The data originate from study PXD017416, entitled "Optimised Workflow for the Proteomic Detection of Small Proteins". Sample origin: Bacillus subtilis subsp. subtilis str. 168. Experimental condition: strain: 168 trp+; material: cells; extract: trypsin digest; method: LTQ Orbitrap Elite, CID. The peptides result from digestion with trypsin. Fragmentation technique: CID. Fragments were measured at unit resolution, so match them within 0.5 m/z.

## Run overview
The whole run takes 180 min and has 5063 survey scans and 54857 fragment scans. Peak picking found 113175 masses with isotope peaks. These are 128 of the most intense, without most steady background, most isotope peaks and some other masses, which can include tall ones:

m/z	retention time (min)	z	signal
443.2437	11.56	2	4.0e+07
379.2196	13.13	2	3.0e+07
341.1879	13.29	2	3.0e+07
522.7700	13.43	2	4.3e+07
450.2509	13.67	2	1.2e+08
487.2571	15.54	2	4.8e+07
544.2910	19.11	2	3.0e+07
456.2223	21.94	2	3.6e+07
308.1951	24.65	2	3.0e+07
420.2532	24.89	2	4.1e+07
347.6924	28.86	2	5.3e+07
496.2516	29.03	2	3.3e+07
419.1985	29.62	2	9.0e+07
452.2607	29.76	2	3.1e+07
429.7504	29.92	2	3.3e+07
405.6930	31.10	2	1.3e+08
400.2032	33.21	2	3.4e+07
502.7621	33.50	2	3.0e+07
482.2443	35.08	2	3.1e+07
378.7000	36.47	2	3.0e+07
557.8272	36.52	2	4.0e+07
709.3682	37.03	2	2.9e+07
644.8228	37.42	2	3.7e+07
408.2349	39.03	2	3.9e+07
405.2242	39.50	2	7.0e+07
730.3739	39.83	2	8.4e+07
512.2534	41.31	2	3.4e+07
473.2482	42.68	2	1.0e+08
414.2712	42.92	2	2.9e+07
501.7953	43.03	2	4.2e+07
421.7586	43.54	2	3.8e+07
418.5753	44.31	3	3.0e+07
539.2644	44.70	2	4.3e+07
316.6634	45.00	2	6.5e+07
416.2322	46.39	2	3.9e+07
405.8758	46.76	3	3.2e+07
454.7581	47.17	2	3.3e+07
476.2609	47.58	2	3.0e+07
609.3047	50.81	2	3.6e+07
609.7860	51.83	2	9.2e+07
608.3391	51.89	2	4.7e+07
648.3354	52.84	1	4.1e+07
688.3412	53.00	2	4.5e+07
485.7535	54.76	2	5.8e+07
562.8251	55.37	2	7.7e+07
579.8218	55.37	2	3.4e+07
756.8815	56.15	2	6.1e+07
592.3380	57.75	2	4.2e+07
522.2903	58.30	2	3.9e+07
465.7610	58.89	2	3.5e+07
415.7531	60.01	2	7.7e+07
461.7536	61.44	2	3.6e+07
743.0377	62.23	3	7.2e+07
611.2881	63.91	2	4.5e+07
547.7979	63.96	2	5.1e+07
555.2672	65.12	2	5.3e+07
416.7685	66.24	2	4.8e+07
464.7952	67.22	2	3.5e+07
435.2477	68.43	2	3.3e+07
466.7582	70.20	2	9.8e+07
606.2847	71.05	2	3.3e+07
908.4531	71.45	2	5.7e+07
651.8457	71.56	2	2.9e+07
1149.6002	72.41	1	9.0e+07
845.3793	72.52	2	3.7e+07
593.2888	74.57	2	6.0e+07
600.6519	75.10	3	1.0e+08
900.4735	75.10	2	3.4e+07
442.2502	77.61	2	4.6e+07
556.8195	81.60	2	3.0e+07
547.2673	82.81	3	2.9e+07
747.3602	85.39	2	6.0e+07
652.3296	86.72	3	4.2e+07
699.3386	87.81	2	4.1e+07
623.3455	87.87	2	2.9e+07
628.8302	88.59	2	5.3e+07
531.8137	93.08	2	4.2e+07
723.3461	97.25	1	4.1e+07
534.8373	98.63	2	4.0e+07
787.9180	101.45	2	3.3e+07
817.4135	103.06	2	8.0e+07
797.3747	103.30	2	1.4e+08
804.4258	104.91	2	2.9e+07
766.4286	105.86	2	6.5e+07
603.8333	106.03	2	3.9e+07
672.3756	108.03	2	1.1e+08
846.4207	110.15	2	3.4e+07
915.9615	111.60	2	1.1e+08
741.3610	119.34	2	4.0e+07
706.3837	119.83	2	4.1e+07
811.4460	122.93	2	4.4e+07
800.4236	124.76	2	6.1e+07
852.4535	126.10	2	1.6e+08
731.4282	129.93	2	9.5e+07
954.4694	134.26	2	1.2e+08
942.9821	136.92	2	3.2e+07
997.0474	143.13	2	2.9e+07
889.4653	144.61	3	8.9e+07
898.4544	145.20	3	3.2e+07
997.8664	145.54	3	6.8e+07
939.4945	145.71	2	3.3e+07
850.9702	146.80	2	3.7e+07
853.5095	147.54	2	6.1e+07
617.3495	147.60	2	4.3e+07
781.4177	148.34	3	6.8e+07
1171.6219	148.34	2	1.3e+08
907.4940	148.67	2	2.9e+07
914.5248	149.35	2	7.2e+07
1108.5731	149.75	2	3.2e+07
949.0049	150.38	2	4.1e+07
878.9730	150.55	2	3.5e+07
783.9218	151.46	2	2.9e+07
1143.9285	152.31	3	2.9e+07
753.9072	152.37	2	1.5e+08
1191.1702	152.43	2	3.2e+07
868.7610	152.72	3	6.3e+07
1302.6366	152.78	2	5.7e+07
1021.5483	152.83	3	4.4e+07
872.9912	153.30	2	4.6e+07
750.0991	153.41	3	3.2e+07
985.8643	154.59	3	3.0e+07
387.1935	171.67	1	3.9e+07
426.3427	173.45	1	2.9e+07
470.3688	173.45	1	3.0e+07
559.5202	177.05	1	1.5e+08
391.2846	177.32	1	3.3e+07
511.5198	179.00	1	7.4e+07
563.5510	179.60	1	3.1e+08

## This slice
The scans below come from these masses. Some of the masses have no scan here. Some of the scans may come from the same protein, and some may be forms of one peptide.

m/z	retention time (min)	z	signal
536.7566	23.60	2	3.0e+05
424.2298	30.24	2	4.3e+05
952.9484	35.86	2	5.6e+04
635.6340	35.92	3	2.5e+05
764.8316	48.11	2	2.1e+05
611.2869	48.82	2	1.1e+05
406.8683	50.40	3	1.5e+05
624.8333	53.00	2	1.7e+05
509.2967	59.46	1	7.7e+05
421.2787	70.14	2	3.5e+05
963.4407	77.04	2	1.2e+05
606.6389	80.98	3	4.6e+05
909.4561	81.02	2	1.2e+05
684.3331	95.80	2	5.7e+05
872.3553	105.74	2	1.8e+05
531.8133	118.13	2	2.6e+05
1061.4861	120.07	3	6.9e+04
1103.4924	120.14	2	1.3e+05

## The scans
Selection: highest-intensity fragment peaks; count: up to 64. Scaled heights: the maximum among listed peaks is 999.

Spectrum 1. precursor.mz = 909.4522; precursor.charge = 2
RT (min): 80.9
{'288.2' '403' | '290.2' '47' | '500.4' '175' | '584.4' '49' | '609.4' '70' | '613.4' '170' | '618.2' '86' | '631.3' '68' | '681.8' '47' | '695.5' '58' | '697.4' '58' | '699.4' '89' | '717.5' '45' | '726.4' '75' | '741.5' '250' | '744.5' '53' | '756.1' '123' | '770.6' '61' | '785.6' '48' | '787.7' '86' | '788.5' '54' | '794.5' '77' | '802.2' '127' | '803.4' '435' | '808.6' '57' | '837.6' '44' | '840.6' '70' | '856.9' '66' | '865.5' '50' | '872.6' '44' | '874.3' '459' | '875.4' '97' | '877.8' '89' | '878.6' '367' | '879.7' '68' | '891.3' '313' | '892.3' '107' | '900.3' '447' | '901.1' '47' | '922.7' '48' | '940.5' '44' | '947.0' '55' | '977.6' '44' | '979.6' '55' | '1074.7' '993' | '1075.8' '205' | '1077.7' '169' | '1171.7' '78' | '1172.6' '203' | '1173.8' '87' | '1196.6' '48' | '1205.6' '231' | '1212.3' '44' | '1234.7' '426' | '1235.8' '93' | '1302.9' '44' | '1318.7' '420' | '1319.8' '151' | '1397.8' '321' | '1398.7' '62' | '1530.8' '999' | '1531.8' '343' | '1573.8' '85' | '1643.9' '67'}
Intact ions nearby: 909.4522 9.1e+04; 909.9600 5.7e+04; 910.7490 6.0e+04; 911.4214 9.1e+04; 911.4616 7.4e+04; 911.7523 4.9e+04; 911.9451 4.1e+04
Potential peptides:
- GSYIYC[+57.0215]PVHQLPDIR (confidence 0.99)
From: DNA topoisomerase 4 subunit A (parC, Q45066)
Ion assignments:
- y2, 288.2
- y4, 500.4
- y5, 613.4
- y6, 741.5
- y7, 878.6
- y8, 977.6
- y9, 1074.7
- y10, 1234.7
- y10^2, 618.2
- y11, 1397.8
- y12^2, 756.1
- y13^2, 837.6
- b5, 584.4
- b6, 744.5
- b8, 940.5
- b9, 1077.7
- b10, 1205.6
- b11, 1318.7
- b13, 1530.8
- b14, 1643.9
- b3-H2O, 290.2
- b6-H2O, 726.4
- y11^2 or b12-H2O^2, 699.4
- parent-H2O^2, 900.3
- y7 iso1, 879.7
- y9 iso1, 1075.8
- y10 iso1, 1235.8
- b11 iso1, 1319.8
- b13 iso1, 1531.8

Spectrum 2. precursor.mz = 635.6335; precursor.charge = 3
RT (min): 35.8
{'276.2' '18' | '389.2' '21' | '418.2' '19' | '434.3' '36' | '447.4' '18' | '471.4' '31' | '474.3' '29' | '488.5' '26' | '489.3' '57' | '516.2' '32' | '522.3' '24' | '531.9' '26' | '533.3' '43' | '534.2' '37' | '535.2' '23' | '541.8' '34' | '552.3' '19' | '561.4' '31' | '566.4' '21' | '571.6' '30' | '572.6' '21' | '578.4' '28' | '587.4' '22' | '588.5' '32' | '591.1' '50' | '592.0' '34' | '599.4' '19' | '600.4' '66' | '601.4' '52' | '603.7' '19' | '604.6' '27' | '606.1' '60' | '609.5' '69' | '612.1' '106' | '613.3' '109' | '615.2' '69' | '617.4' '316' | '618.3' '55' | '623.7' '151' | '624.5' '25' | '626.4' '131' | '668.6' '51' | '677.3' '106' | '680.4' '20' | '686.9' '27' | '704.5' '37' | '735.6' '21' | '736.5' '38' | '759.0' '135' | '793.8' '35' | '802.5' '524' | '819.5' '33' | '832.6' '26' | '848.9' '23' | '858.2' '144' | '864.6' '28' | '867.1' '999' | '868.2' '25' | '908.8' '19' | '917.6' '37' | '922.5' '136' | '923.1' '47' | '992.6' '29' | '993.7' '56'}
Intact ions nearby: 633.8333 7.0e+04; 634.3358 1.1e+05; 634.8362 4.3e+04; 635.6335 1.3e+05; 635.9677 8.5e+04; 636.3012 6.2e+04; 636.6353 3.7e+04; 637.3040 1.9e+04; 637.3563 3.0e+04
Potential peptides:
- ATESYQYDKDGNVTSVK (confidence 0.99)
From: tRNA nuclease WapA (wapA, Q07833)
Ion assignments:
- y4, 434.3
- y5, 533.3
- y7, 704.5
- y8, 819.5
- y9^2, 474.3
- y10^2, 531.9
- y11^2, 613.3
- y12^2, 677.3
- y13^2, 759.0
- y14^2, 802.5
- y15^2, 867.1
- y16^3, 612.1
- b4, 389.2
- b5, 552.3
- b6, 680.4
- b12^2, 686.9
- y15-H2O^2, 858.2

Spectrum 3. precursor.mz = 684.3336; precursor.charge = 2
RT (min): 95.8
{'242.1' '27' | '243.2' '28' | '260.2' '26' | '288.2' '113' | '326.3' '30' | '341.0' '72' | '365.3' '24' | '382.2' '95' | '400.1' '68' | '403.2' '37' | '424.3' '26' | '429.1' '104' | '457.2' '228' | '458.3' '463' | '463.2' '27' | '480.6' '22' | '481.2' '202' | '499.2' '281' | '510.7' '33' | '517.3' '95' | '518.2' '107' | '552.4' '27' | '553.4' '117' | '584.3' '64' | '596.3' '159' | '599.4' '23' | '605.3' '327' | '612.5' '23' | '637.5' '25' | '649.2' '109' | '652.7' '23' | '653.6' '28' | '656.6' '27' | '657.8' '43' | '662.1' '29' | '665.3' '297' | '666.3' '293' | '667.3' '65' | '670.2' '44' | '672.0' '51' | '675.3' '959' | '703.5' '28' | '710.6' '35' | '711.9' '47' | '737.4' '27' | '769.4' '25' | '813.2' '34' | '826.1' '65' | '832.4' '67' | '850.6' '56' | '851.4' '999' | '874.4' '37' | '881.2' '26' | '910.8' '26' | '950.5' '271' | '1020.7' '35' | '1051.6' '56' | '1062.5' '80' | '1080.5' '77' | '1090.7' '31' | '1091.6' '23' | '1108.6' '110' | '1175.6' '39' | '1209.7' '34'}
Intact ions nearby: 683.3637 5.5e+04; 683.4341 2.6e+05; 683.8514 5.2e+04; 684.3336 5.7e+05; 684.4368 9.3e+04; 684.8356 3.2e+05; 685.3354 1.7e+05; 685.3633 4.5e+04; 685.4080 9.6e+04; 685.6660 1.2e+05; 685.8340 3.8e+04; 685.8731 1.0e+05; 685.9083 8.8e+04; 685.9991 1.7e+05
Potential peptides:
- SATGTVWFDDIR (confidence 0.99)
From: tRNA nuclease WapA (wapA, Q07833)
Ion assignments:
- y2, 288.2
- y3, 403.2
- y4, 518.2
- y5, 665.3
- y6, 851.4
- y7, 950.5
- y8, 1051.6
- y9, 1108.6
- y10, 1209.7
- y10^2, 605.3
- b3, 260.2
- b6, 517.3
- b7, 703.5
- b10, 1080.5
- y10-H2O^2, 596.3
- b3-H2O, 242.1
- b5-H2O, 400.1
- b6-H2O, 499.2
- b8-H2O, 832.4
- b10-H2O, 1062.5
- b11-H2O, 1175.6
- parent-H2O^2, 675.3

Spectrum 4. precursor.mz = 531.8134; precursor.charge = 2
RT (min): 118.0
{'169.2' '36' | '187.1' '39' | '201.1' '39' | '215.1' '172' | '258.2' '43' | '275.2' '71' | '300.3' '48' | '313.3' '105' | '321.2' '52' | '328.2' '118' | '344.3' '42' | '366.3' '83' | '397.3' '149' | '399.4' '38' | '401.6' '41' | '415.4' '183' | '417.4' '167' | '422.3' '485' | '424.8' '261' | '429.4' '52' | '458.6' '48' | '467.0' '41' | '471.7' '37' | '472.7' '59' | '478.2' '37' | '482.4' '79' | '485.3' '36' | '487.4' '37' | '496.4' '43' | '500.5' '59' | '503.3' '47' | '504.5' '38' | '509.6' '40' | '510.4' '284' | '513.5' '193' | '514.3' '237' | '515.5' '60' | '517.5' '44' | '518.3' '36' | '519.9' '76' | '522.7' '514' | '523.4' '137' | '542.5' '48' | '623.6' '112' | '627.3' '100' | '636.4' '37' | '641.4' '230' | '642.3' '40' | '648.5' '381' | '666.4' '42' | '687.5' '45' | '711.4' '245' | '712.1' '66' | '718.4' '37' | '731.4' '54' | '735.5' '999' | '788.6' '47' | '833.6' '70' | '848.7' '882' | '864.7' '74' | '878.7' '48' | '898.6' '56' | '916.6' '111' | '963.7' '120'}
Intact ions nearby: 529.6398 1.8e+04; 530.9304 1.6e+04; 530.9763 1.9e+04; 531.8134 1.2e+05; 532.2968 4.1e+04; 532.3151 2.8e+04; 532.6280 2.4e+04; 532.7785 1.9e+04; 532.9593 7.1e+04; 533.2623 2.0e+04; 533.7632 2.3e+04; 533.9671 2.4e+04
Potential peptides:
- VDISILFQK (confidence 0.99)
From: tRNA nuclease WapA (wapA, Q07833)
Ion assignments:
- y2, 275.2
- y3, 422.3
- y5, 648.5
- y6, 735.5
- y7, 848.7
- y7^2, 424.8
- y8, 963.7
- y8^2, 482.4
- b2, 215.1
- b3, 328.2
- b4, 415.4
- b6, 641.4
- b7, 788.6
- b8, 916.6
- y2-NH3, 258.2
- y6-NH3, 718.4
- b4-H2O, 397.3
- b5-H2O, 510.4
- b6-H2O, 623.6
- b8-H2O, 898.6
- a2, 187.1
- a3, 300.3
- parent-H2O^2, 522.7
- b6 iso1, 642.3

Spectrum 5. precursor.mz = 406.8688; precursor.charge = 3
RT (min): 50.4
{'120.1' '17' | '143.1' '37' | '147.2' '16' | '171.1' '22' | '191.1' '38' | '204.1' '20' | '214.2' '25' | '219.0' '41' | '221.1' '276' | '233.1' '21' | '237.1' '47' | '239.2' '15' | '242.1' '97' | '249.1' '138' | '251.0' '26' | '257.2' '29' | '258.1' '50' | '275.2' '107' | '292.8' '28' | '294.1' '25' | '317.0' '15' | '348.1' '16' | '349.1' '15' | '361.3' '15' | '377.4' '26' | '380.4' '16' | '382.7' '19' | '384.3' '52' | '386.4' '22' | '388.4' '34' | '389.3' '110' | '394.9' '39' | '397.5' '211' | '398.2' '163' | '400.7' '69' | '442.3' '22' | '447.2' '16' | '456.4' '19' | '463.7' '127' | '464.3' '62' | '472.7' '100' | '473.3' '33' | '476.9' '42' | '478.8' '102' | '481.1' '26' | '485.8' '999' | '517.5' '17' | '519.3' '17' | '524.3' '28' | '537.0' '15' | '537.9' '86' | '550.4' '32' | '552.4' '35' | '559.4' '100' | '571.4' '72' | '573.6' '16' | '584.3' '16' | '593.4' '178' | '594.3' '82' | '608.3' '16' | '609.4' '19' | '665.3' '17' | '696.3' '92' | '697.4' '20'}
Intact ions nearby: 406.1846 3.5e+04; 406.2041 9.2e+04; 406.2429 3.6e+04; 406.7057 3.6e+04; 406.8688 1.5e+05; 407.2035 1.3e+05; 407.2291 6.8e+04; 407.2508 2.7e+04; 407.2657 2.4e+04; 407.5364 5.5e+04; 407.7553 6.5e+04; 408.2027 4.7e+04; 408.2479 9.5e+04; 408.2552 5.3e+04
Potential peptides:
- TFSWIHGDQK (confidence 0.99)
From: tRNA nuclease WapA (wapA, Q07833)
Ion assignments:
- y2, 275.2
- y5^2, 292.8
- y7^2, 442.3
- y8^2, 485.8
- y9^2, 559.4
- b2, 249.1
- b8^2, 472.7
- y2-H2O, 257.2
- y2-NH3, 258.1
- b8-H2O^2, 463.7
- a2, 221.1

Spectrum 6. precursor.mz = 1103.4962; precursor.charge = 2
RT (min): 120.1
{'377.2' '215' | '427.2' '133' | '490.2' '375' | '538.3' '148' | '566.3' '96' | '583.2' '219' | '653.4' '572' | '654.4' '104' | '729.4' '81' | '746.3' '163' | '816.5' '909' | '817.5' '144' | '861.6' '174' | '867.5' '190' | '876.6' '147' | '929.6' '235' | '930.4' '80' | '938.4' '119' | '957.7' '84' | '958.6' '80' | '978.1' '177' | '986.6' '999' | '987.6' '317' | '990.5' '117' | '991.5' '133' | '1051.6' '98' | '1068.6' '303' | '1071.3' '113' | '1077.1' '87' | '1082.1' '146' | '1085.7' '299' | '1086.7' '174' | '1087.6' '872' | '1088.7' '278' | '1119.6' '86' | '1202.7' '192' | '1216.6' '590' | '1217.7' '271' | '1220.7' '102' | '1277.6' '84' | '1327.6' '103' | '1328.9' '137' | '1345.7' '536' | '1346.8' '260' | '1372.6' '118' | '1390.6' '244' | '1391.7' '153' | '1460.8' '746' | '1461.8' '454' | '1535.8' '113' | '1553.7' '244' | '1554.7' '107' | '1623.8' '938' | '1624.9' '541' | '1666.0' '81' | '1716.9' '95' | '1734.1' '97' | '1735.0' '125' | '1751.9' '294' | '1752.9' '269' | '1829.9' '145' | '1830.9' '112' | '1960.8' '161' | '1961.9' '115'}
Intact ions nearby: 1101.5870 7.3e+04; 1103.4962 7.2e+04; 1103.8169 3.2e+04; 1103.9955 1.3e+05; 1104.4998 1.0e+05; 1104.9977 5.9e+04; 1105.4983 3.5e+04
Potential peptides:
- YAGYQYDEETGLYYLMAR (confidence 0.99)
From: tRNA nuclease WapA (wapA, Q07833)
Ion assignments:
- y3, 377.2
- y4, 490.2
- y5, 653.4
- y6, 816.5
- y7, 929.6
- y9, 1087.6
- y10, 1216.6
- y11, 1345.7
- y12, 1460.8
- y13, 1623.8
- y14, 1751.9
- y14^2, 876.6
- b5, 583.2
- b6, 746.3
- b8, 990.5
- b9, 1119.6
- b11, 1277.6
- b12, 1390.6
- b13, 1553.7
- b15, 1829.9
- b16, 1960.8
- y11-H2O, 1327.6
- y14-H2O^2, 867.5
- b5-NH3, 566.3
- b6-NH3, 729.4
- b12-H2O, 1372.6
- a4, 427.2
- y8 or y16^2, 986.6
- y5 iso1, 654.4
- y6 iso1, 817.5
- y9 iso1, 1088.7
- y10 iso1, 1217.7
- y11 iso1, 1346.8
- b12 iso1, 1391.7
- y12 iso1, 1461.8
- b13 iso1, 1554.7
- y13 iso1, 1624.9
- y14 iso1, 1752.9
- b15 iso1, 1830.9
- b16 iso1, 1961.9

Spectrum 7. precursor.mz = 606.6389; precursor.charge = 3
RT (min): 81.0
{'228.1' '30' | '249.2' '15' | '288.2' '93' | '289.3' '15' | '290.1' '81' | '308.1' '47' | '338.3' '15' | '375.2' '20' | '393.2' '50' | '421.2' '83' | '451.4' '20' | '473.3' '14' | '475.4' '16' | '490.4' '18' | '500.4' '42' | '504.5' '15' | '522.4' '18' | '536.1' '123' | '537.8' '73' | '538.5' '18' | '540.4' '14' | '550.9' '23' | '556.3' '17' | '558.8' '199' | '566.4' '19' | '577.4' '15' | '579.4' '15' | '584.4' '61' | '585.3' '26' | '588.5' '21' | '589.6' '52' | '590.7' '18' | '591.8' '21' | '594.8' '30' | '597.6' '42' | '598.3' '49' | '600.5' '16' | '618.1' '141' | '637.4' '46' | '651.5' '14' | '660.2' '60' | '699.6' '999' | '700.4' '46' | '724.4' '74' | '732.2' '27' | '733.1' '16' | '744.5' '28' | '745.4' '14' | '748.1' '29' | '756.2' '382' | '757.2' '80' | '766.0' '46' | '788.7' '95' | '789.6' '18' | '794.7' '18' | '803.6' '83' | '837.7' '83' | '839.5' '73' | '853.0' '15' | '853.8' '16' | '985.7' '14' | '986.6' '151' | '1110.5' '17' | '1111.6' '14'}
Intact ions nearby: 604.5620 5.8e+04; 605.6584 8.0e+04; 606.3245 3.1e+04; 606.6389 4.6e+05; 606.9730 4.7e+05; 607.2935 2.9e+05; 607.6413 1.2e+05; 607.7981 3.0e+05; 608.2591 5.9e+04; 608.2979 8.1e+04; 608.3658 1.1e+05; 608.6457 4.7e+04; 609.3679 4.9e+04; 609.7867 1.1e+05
The same neutral mass as scan 1, in a different charge state and at about the same time. Shared peaks include that scan's b5, b6, y2, y4, y10^2, y12^2 and y13^2.
Potential peptides:
- GSYIYC[+57.0215]PVHQLPDIR (confidence 0.99)
From: DNA topoisomerase 4 subunit A (parC, Q45066)
Ion assignments:
- y2, 288.2
- y4, 500.4
- y9^2, 537.8
- y10^2, 618.1
- y11^2, 699.6
- y12^2, 756.2
- y13^2, 837.7
- y13^3, 558.8
- b3, 308.1
- b5, 584.4
- b6, 744.5
- b11^2, 660.2
- b13^2, 766.0
- y6-NH3, 724.4
- b3-H2O, 290.1
- a4, 393.2
- b4 or b7^2, 421.2
- b5 iso1, 585.3
- b6 iso1, 745.4

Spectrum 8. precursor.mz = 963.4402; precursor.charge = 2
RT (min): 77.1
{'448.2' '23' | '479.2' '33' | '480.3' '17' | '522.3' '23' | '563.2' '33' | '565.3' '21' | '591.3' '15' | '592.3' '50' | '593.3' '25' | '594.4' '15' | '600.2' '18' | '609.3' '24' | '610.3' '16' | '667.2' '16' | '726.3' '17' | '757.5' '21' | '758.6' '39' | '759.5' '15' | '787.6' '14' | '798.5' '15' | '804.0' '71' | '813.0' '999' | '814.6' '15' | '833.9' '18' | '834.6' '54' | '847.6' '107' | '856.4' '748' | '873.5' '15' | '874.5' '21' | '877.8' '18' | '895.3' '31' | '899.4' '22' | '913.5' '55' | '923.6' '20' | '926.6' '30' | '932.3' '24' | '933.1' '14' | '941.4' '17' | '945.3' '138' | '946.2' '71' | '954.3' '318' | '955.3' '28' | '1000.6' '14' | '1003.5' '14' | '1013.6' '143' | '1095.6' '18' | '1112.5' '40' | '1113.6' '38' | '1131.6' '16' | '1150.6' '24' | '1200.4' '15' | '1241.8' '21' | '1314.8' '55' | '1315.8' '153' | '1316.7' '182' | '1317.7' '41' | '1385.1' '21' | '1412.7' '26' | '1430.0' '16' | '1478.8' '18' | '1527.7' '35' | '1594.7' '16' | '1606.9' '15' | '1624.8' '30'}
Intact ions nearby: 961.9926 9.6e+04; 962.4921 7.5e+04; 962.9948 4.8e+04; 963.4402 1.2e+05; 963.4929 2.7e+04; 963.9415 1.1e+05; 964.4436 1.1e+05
Potential peptides:
- TISPN[+0.9840]GNEVSLSYDGTDR (confidence 0.95)
From: tRNA nuclease WapA (wapA, Q07833)
Ion assignments:
- y4, 448.2
- y5, 563.2
- y6, 726.3
- y8, 926.6
- y9, 1013.6
- y10, 1112.5
- y13, 1412.7
- y14, 1527.7
- y15, 1624.8
- y15^2, 813.0
- y16^2, 856.4
- b9, 913.5
- b11, 1113.6
- y16-H2O^2, 847.6
- b9-H2O, 895.3
- parent-H2O^2, 954.3

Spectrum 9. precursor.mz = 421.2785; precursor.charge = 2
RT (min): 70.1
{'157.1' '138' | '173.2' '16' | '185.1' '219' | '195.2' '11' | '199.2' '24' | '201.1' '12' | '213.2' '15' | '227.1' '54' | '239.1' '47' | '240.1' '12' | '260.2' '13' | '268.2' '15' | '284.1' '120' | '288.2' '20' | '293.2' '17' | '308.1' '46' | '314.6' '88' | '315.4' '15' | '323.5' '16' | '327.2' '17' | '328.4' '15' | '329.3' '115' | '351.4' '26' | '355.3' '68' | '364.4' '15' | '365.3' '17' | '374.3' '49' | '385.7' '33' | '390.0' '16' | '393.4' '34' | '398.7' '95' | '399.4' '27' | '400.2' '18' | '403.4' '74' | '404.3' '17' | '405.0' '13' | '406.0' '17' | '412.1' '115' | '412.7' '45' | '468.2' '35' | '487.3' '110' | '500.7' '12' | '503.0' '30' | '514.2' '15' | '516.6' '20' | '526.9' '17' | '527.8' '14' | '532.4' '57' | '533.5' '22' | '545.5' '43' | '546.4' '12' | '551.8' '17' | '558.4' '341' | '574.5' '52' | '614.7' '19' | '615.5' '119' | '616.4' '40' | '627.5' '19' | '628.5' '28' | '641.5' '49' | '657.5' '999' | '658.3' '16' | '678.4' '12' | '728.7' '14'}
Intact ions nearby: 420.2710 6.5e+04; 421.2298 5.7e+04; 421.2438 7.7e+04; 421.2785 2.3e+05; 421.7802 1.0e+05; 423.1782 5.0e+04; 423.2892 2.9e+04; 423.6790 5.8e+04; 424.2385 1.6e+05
Potential peptides:
- ALVALNLK (confidence 0.99)
From: DNA topoisomerase 4 subunit A (parC, Q45066)
Ion assignments:
- y3, 374.3
- y4, 487.3
- y5, 558.4
- y6, 657.5
- y6^2, 329.3
- b2, 185.1
- b3, 284.1
- b4, 355.3
- b5, 468.2
- a2, 157.1
- parent-H2O^2, 412.1
- y6 iso1, 658.3

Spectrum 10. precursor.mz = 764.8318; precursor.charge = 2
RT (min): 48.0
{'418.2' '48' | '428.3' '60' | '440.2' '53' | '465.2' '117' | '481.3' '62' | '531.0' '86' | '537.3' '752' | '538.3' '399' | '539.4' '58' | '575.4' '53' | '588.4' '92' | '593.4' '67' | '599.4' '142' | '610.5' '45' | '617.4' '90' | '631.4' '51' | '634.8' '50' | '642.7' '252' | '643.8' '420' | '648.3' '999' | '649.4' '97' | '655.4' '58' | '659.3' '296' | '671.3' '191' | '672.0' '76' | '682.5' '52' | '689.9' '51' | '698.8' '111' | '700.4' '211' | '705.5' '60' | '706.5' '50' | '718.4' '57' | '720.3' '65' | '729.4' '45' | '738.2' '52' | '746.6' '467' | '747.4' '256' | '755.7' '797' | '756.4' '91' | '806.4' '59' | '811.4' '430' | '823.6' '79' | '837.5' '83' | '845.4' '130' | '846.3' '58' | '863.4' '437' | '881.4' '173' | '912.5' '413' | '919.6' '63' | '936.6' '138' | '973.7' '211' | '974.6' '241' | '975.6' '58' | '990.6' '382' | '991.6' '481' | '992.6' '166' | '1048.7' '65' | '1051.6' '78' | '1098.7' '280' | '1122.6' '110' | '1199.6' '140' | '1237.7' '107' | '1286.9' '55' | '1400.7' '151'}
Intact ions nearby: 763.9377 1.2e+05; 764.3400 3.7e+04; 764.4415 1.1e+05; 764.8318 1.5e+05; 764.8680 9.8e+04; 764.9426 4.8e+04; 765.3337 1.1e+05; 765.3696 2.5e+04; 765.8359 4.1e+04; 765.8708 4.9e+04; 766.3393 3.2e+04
Potential peptides:
- GGSQTWTYPSDSDK (confidence 0.90)
From: tRNA nuclease WapA (wapA, Q07833)
Ion assignments:
- y6, 648.3
- y7, 811.4
- y8, 912.5
- y9, 1098.7
- y10, 1199.6
- b6, 617.4
- b7, 718.4
- b8, 881.4
- y6-NH3, 631.4
- y11-H2O^2, 655.4
- b6-H2O, 599.4
- b7-H2O, 700.4
- b8-H2O, 863.4
- parent-H2O^2, 755.7
- y6 iso1, 649.4

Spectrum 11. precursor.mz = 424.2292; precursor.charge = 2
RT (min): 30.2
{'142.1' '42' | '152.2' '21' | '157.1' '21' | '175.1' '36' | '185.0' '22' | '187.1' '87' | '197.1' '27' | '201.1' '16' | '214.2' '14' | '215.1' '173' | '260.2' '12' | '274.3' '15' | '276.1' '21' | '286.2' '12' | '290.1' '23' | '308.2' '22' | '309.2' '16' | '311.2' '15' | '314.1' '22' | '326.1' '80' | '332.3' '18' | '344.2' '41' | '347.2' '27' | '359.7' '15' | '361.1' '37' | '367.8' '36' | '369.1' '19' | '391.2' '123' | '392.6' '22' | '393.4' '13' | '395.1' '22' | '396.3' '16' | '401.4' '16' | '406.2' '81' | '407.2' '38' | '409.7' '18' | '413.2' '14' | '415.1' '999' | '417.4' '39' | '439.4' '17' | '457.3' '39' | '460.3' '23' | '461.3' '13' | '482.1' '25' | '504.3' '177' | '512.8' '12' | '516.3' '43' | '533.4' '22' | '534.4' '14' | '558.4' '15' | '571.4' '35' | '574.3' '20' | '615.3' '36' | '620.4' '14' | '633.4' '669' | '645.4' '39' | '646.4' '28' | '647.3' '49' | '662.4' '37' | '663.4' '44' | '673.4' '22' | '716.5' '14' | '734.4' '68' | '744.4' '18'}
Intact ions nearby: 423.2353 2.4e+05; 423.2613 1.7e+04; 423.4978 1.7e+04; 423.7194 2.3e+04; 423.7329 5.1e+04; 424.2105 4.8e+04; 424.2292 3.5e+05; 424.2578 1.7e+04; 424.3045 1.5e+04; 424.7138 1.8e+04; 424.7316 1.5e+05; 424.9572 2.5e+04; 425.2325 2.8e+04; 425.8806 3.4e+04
Potential peptides:
- LTELTDR (confidence 0.99)
From: tRNA nuclease WapA (wapA, Q07833)
Ion assignments:
- y1, 175.1
- y2, 290.1
- y3, 391.2
- y4, 504.3
- y5, 633.4
- y6, 734.4
- y6^2, 367.8
- b2, 215.1
- b3, 344.2
- b4, 457.3
- b6, 673.4
- y1-H2O, 157.1
- y5-H2O, 615.3
- b2-H2O, 197.1
- b3-H2O, 326.1
- a2, 187.1
- a6, 645.4
- parent-H2O^2, 415.1

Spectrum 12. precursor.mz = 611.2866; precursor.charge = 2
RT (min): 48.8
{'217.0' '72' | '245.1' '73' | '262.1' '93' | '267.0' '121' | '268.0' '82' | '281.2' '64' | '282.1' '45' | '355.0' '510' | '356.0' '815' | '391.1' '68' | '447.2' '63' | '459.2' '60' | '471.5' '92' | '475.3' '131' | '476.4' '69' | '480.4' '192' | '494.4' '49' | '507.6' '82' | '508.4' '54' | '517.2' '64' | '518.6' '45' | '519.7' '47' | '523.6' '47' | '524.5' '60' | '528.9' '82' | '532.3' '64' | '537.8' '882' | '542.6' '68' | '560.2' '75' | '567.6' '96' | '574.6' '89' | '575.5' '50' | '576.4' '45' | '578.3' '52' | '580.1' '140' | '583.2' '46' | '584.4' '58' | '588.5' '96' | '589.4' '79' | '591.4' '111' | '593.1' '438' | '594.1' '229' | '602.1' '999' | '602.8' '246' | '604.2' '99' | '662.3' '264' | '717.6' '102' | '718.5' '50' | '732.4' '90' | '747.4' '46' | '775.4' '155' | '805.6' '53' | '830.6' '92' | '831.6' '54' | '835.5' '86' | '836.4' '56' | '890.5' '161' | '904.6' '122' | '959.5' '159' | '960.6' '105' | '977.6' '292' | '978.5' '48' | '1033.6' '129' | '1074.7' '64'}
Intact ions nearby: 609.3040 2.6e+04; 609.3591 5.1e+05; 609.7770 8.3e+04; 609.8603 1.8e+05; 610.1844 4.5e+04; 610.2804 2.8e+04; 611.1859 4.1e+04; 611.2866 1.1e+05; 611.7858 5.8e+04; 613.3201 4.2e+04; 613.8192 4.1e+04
Potential peptides:
- FPSGTQEWNR (confidence 0.99)
From: tRNA nuclease WapA (wapA, Q07833)
Ion assignments:
- y3, 475.3
- y4, 604.2
- y5, 732.4
- y7, 890.5
- y8, 977.6
- y9, 1074.7
- y9^2, 537.8
- b2, 245.1
- b7, 747.4
- y8-H2O, 959.5
- y8-H2O^2, 480.4
- a2, 217.0
- parent-H2O^2, 602.1
- y8-H2O iso1, 960.6
- y8 iso1, 978.5

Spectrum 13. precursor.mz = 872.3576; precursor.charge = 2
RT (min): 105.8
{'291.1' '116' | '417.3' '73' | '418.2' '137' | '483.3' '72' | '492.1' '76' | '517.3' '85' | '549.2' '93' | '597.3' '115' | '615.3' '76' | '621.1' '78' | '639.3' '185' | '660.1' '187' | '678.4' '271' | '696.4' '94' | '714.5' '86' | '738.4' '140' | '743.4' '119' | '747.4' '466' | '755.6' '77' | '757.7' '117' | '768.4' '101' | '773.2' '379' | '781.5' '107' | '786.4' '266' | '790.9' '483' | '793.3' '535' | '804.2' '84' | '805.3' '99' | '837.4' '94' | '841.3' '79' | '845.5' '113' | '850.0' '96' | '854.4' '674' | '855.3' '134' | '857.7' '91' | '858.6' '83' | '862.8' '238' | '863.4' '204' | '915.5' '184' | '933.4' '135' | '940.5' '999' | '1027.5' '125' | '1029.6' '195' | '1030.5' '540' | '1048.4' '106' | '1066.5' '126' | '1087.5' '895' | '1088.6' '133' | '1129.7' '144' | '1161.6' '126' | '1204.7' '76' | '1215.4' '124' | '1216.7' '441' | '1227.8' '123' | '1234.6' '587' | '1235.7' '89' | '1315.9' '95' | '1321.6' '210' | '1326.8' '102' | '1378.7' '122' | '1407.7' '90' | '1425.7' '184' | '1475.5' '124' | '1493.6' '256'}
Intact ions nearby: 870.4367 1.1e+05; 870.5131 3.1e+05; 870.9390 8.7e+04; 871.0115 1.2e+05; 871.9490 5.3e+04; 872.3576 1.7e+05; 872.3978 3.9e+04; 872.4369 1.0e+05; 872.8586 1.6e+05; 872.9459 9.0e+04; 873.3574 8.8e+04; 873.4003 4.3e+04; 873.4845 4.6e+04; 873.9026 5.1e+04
Potential peptides:
- YSN[+0.9840]GSFFFDEEESGK (confidence 0.98)
From: DNA topoisomerase 4 subunit A (parC, Q45066)
Ion assignments:
- y3, 291.1
- y5, 549.2
- y6, 678.4
- y7, 793.3
- y8, 940.5
- y9, 1087.5
- y10, 1234.6
- y11, 1321.6
- y12, 1378.7
- y13, 1493.6
- y13^2, 747.4
- y14^2, 790.9
- b7, 804.2
- b9, 1066.5
- b5-H2O, 492.1
- b6-H2O, 639.3
- b7-H2O, 786.4
- b8-H2O, 933.4
- b9-H2O, 1048.4
- parent-H2O^2, 863.4
- y9 iso1, 1088.6
- y10 iso1, 1235.7

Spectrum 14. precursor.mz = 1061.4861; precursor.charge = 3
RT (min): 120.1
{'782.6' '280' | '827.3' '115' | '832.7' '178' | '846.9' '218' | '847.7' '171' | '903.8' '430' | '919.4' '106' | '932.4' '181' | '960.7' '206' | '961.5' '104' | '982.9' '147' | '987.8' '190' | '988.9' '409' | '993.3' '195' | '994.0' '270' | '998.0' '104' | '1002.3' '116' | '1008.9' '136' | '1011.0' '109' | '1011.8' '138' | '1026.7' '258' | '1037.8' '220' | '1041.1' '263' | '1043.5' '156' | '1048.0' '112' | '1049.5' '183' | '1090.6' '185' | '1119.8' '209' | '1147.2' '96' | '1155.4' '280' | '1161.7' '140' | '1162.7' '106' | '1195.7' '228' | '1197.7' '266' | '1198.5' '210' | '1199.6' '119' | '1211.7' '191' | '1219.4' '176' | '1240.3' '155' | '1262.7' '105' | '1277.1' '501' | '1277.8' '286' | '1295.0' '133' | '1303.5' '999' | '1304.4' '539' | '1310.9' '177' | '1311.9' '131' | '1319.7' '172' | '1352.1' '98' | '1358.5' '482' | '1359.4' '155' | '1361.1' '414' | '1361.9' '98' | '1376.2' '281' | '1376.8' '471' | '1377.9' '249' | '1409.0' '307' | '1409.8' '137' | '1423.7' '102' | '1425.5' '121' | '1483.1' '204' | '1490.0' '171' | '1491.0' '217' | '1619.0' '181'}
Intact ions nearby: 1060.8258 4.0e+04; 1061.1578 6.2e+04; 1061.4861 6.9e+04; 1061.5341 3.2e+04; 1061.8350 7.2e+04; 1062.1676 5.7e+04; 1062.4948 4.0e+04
Potential peptides:
- TTYTYDQADQLTNMTLSN[+0.9840]GTSILHSYDK (confidence 0.25)
- TTYTYDQADQ[+0.9840]LTNMTLSNGTSILHSYDK (confidence 0.15)
- TTYTYDQ[+0.9840]ADQLTNMTLSNGTSILHSYDK (confidence 0.15)
- TTYTYDQADQLTN[+0.9840]MTLSNGTSILHSYDK (confidence 0.10)
The doubt is over which residue is modified.
From: tRNA nuclease WapA (wapA, Q07833), if the peptide is right
Ion assignments (top candidate):
- y23^2, 1277.1
- y24^2, 1358.5
- y25^2, 1409.0
- y26^2, 1491.0

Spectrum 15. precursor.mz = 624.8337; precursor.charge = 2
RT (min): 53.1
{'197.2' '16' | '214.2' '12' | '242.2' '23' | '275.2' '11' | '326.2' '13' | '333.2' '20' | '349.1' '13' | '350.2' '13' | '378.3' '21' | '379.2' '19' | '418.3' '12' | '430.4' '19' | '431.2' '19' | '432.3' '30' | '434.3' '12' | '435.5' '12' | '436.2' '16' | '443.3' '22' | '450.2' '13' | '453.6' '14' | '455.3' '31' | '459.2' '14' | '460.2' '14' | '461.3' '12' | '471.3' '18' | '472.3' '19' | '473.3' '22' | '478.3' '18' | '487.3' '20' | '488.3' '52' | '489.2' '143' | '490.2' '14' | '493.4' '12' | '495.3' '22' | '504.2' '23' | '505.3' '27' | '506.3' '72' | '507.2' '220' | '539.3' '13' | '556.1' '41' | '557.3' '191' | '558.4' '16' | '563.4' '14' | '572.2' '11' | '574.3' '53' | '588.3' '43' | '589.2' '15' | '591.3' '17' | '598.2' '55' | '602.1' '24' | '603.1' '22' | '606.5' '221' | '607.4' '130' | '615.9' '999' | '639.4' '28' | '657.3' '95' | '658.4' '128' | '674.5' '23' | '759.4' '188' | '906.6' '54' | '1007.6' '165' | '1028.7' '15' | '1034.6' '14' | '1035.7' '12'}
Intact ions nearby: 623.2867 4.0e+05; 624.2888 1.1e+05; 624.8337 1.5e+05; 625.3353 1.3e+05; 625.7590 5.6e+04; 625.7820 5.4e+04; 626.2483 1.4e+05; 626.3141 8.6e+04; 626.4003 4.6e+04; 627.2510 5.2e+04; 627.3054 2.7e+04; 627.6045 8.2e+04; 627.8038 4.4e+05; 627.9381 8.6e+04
Potential peptides:
- QITFTTPANAGK (confidence 0.99)
From: tRNA nuclease WapA (wapA, Q07833)
Ion assignments:
- y6, 557.3
- y7, 658.4
- y8, 759.4
- y9, 906.6
- y10, 1007.6
- y10^2, 504.2
- b2, 242.2
- y5-NH3, 443.3
- y10-H2O^2, 495.3
- b4-NH3, 473.3
- b5-NH3, 574.3
- b6-H2O, 674.5
- parent-H2O^2, 615.9
- y6 iso1, 558.4

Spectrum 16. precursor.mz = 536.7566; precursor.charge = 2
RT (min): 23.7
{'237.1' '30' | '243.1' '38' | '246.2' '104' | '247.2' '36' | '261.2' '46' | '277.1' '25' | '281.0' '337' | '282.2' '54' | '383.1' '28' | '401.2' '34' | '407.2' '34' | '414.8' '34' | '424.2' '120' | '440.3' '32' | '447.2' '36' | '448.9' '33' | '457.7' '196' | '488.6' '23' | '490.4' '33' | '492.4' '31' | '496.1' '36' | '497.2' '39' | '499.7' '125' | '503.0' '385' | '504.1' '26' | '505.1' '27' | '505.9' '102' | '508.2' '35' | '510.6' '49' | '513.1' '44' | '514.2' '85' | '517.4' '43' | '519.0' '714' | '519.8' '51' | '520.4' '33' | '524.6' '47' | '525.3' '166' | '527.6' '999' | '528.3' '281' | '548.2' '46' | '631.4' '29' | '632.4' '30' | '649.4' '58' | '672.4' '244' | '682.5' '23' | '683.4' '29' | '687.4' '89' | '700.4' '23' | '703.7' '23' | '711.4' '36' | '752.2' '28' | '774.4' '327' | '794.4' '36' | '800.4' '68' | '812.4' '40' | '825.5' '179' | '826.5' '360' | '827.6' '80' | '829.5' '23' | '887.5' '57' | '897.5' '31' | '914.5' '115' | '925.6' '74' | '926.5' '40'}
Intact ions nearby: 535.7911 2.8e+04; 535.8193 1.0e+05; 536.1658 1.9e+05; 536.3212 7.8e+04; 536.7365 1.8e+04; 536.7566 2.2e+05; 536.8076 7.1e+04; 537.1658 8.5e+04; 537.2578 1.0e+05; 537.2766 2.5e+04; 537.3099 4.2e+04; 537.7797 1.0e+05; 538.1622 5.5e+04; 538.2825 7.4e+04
Potential peptides:
- GTNQFTYNK (confidence 0.99)
From: tRNA nuclease WapA (wapA, Q07833)
Ion assignments:
- y2, 261.2
- y3, 424.2
- y4, 525.3
- y5, 672.4
- y6, 800.4
- y7, 914.5
- y7^2, 457.7
- b4, 401.2
- b5, 548.2
- b6, 649.4
- b7, 812.4
- y2-H2O, 243.1
- y3-NH3, 407.2
- y7-NH3, 897.5
- b4-H2O, 383.1
- b6-H2O, 631.4
- b6-NH3, 632.4
- b7-H2O, 794.4
- parent-H2O^2, 527.6

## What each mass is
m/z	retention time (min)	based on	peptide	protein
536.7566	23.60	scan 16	GTNQFTYNK	wapA
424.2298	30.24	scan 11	LTELTDR	wapA
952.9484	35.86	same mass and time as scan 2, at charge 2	ATESYQYDKDGNVTSVK	wapA
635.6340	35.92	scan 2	ATESYQYDKDGNVTSVK	wapA
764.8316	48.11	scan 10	GGSQTWTYPSDSDK	wapA
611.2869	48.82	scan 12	FPSGTQEWNR	wapA
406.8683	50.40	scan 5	TFSWIHGDQK	wapA
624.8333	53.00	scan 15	QITFTTPANAGK	wapA
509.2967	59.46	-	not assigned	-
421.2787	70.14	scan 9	ALVALNLK	parC
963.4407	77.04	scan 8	TISPN[+0.9840]GNEVSLSYDGTDR	wapA
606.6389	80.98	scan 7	GSYIYC[+57.0215]PVHQLPDIR	parC
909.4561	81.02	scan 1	GSYIYC[+57.0215]PVHQLPDIR	parC
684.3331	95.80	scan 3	SATGTVWFDDIR	wapA
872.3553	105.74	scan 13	YSN[+0.9840]GSFFFDEEESGK	parC
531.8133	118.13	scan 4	VDISILFQK	wapA
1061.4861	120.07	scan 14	TTYTYDQADQLTNMTLSN[+0.9840]GTSILHSYDK (only a guess)	wapA, if the peptide is right
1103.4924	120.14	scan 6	YAGYQYDEETGLYYLMAR	wapA

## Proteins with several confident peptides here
- Scans 1, 7, 9 and 13: 3 peptides of DNA topoisomerase 4 subunit A (parC, Q45066). These scans cover residues 558-572, 632-639 and 781-795 of its 806 residues.
- Scans 2, 3, 4, 5, 6, 8, 10, 11, 12, 15 and 16: 11 peptides of tRNA nuclease WapA (wapA, Q07833). These scans cover residues 1204-1220, 1410-1421, 1559-1568, 1582-1602, 1731-1748, 1792-1812, 1815-1833 and 2126-2143 of its 2334 residues. Scan 14 may belong here too.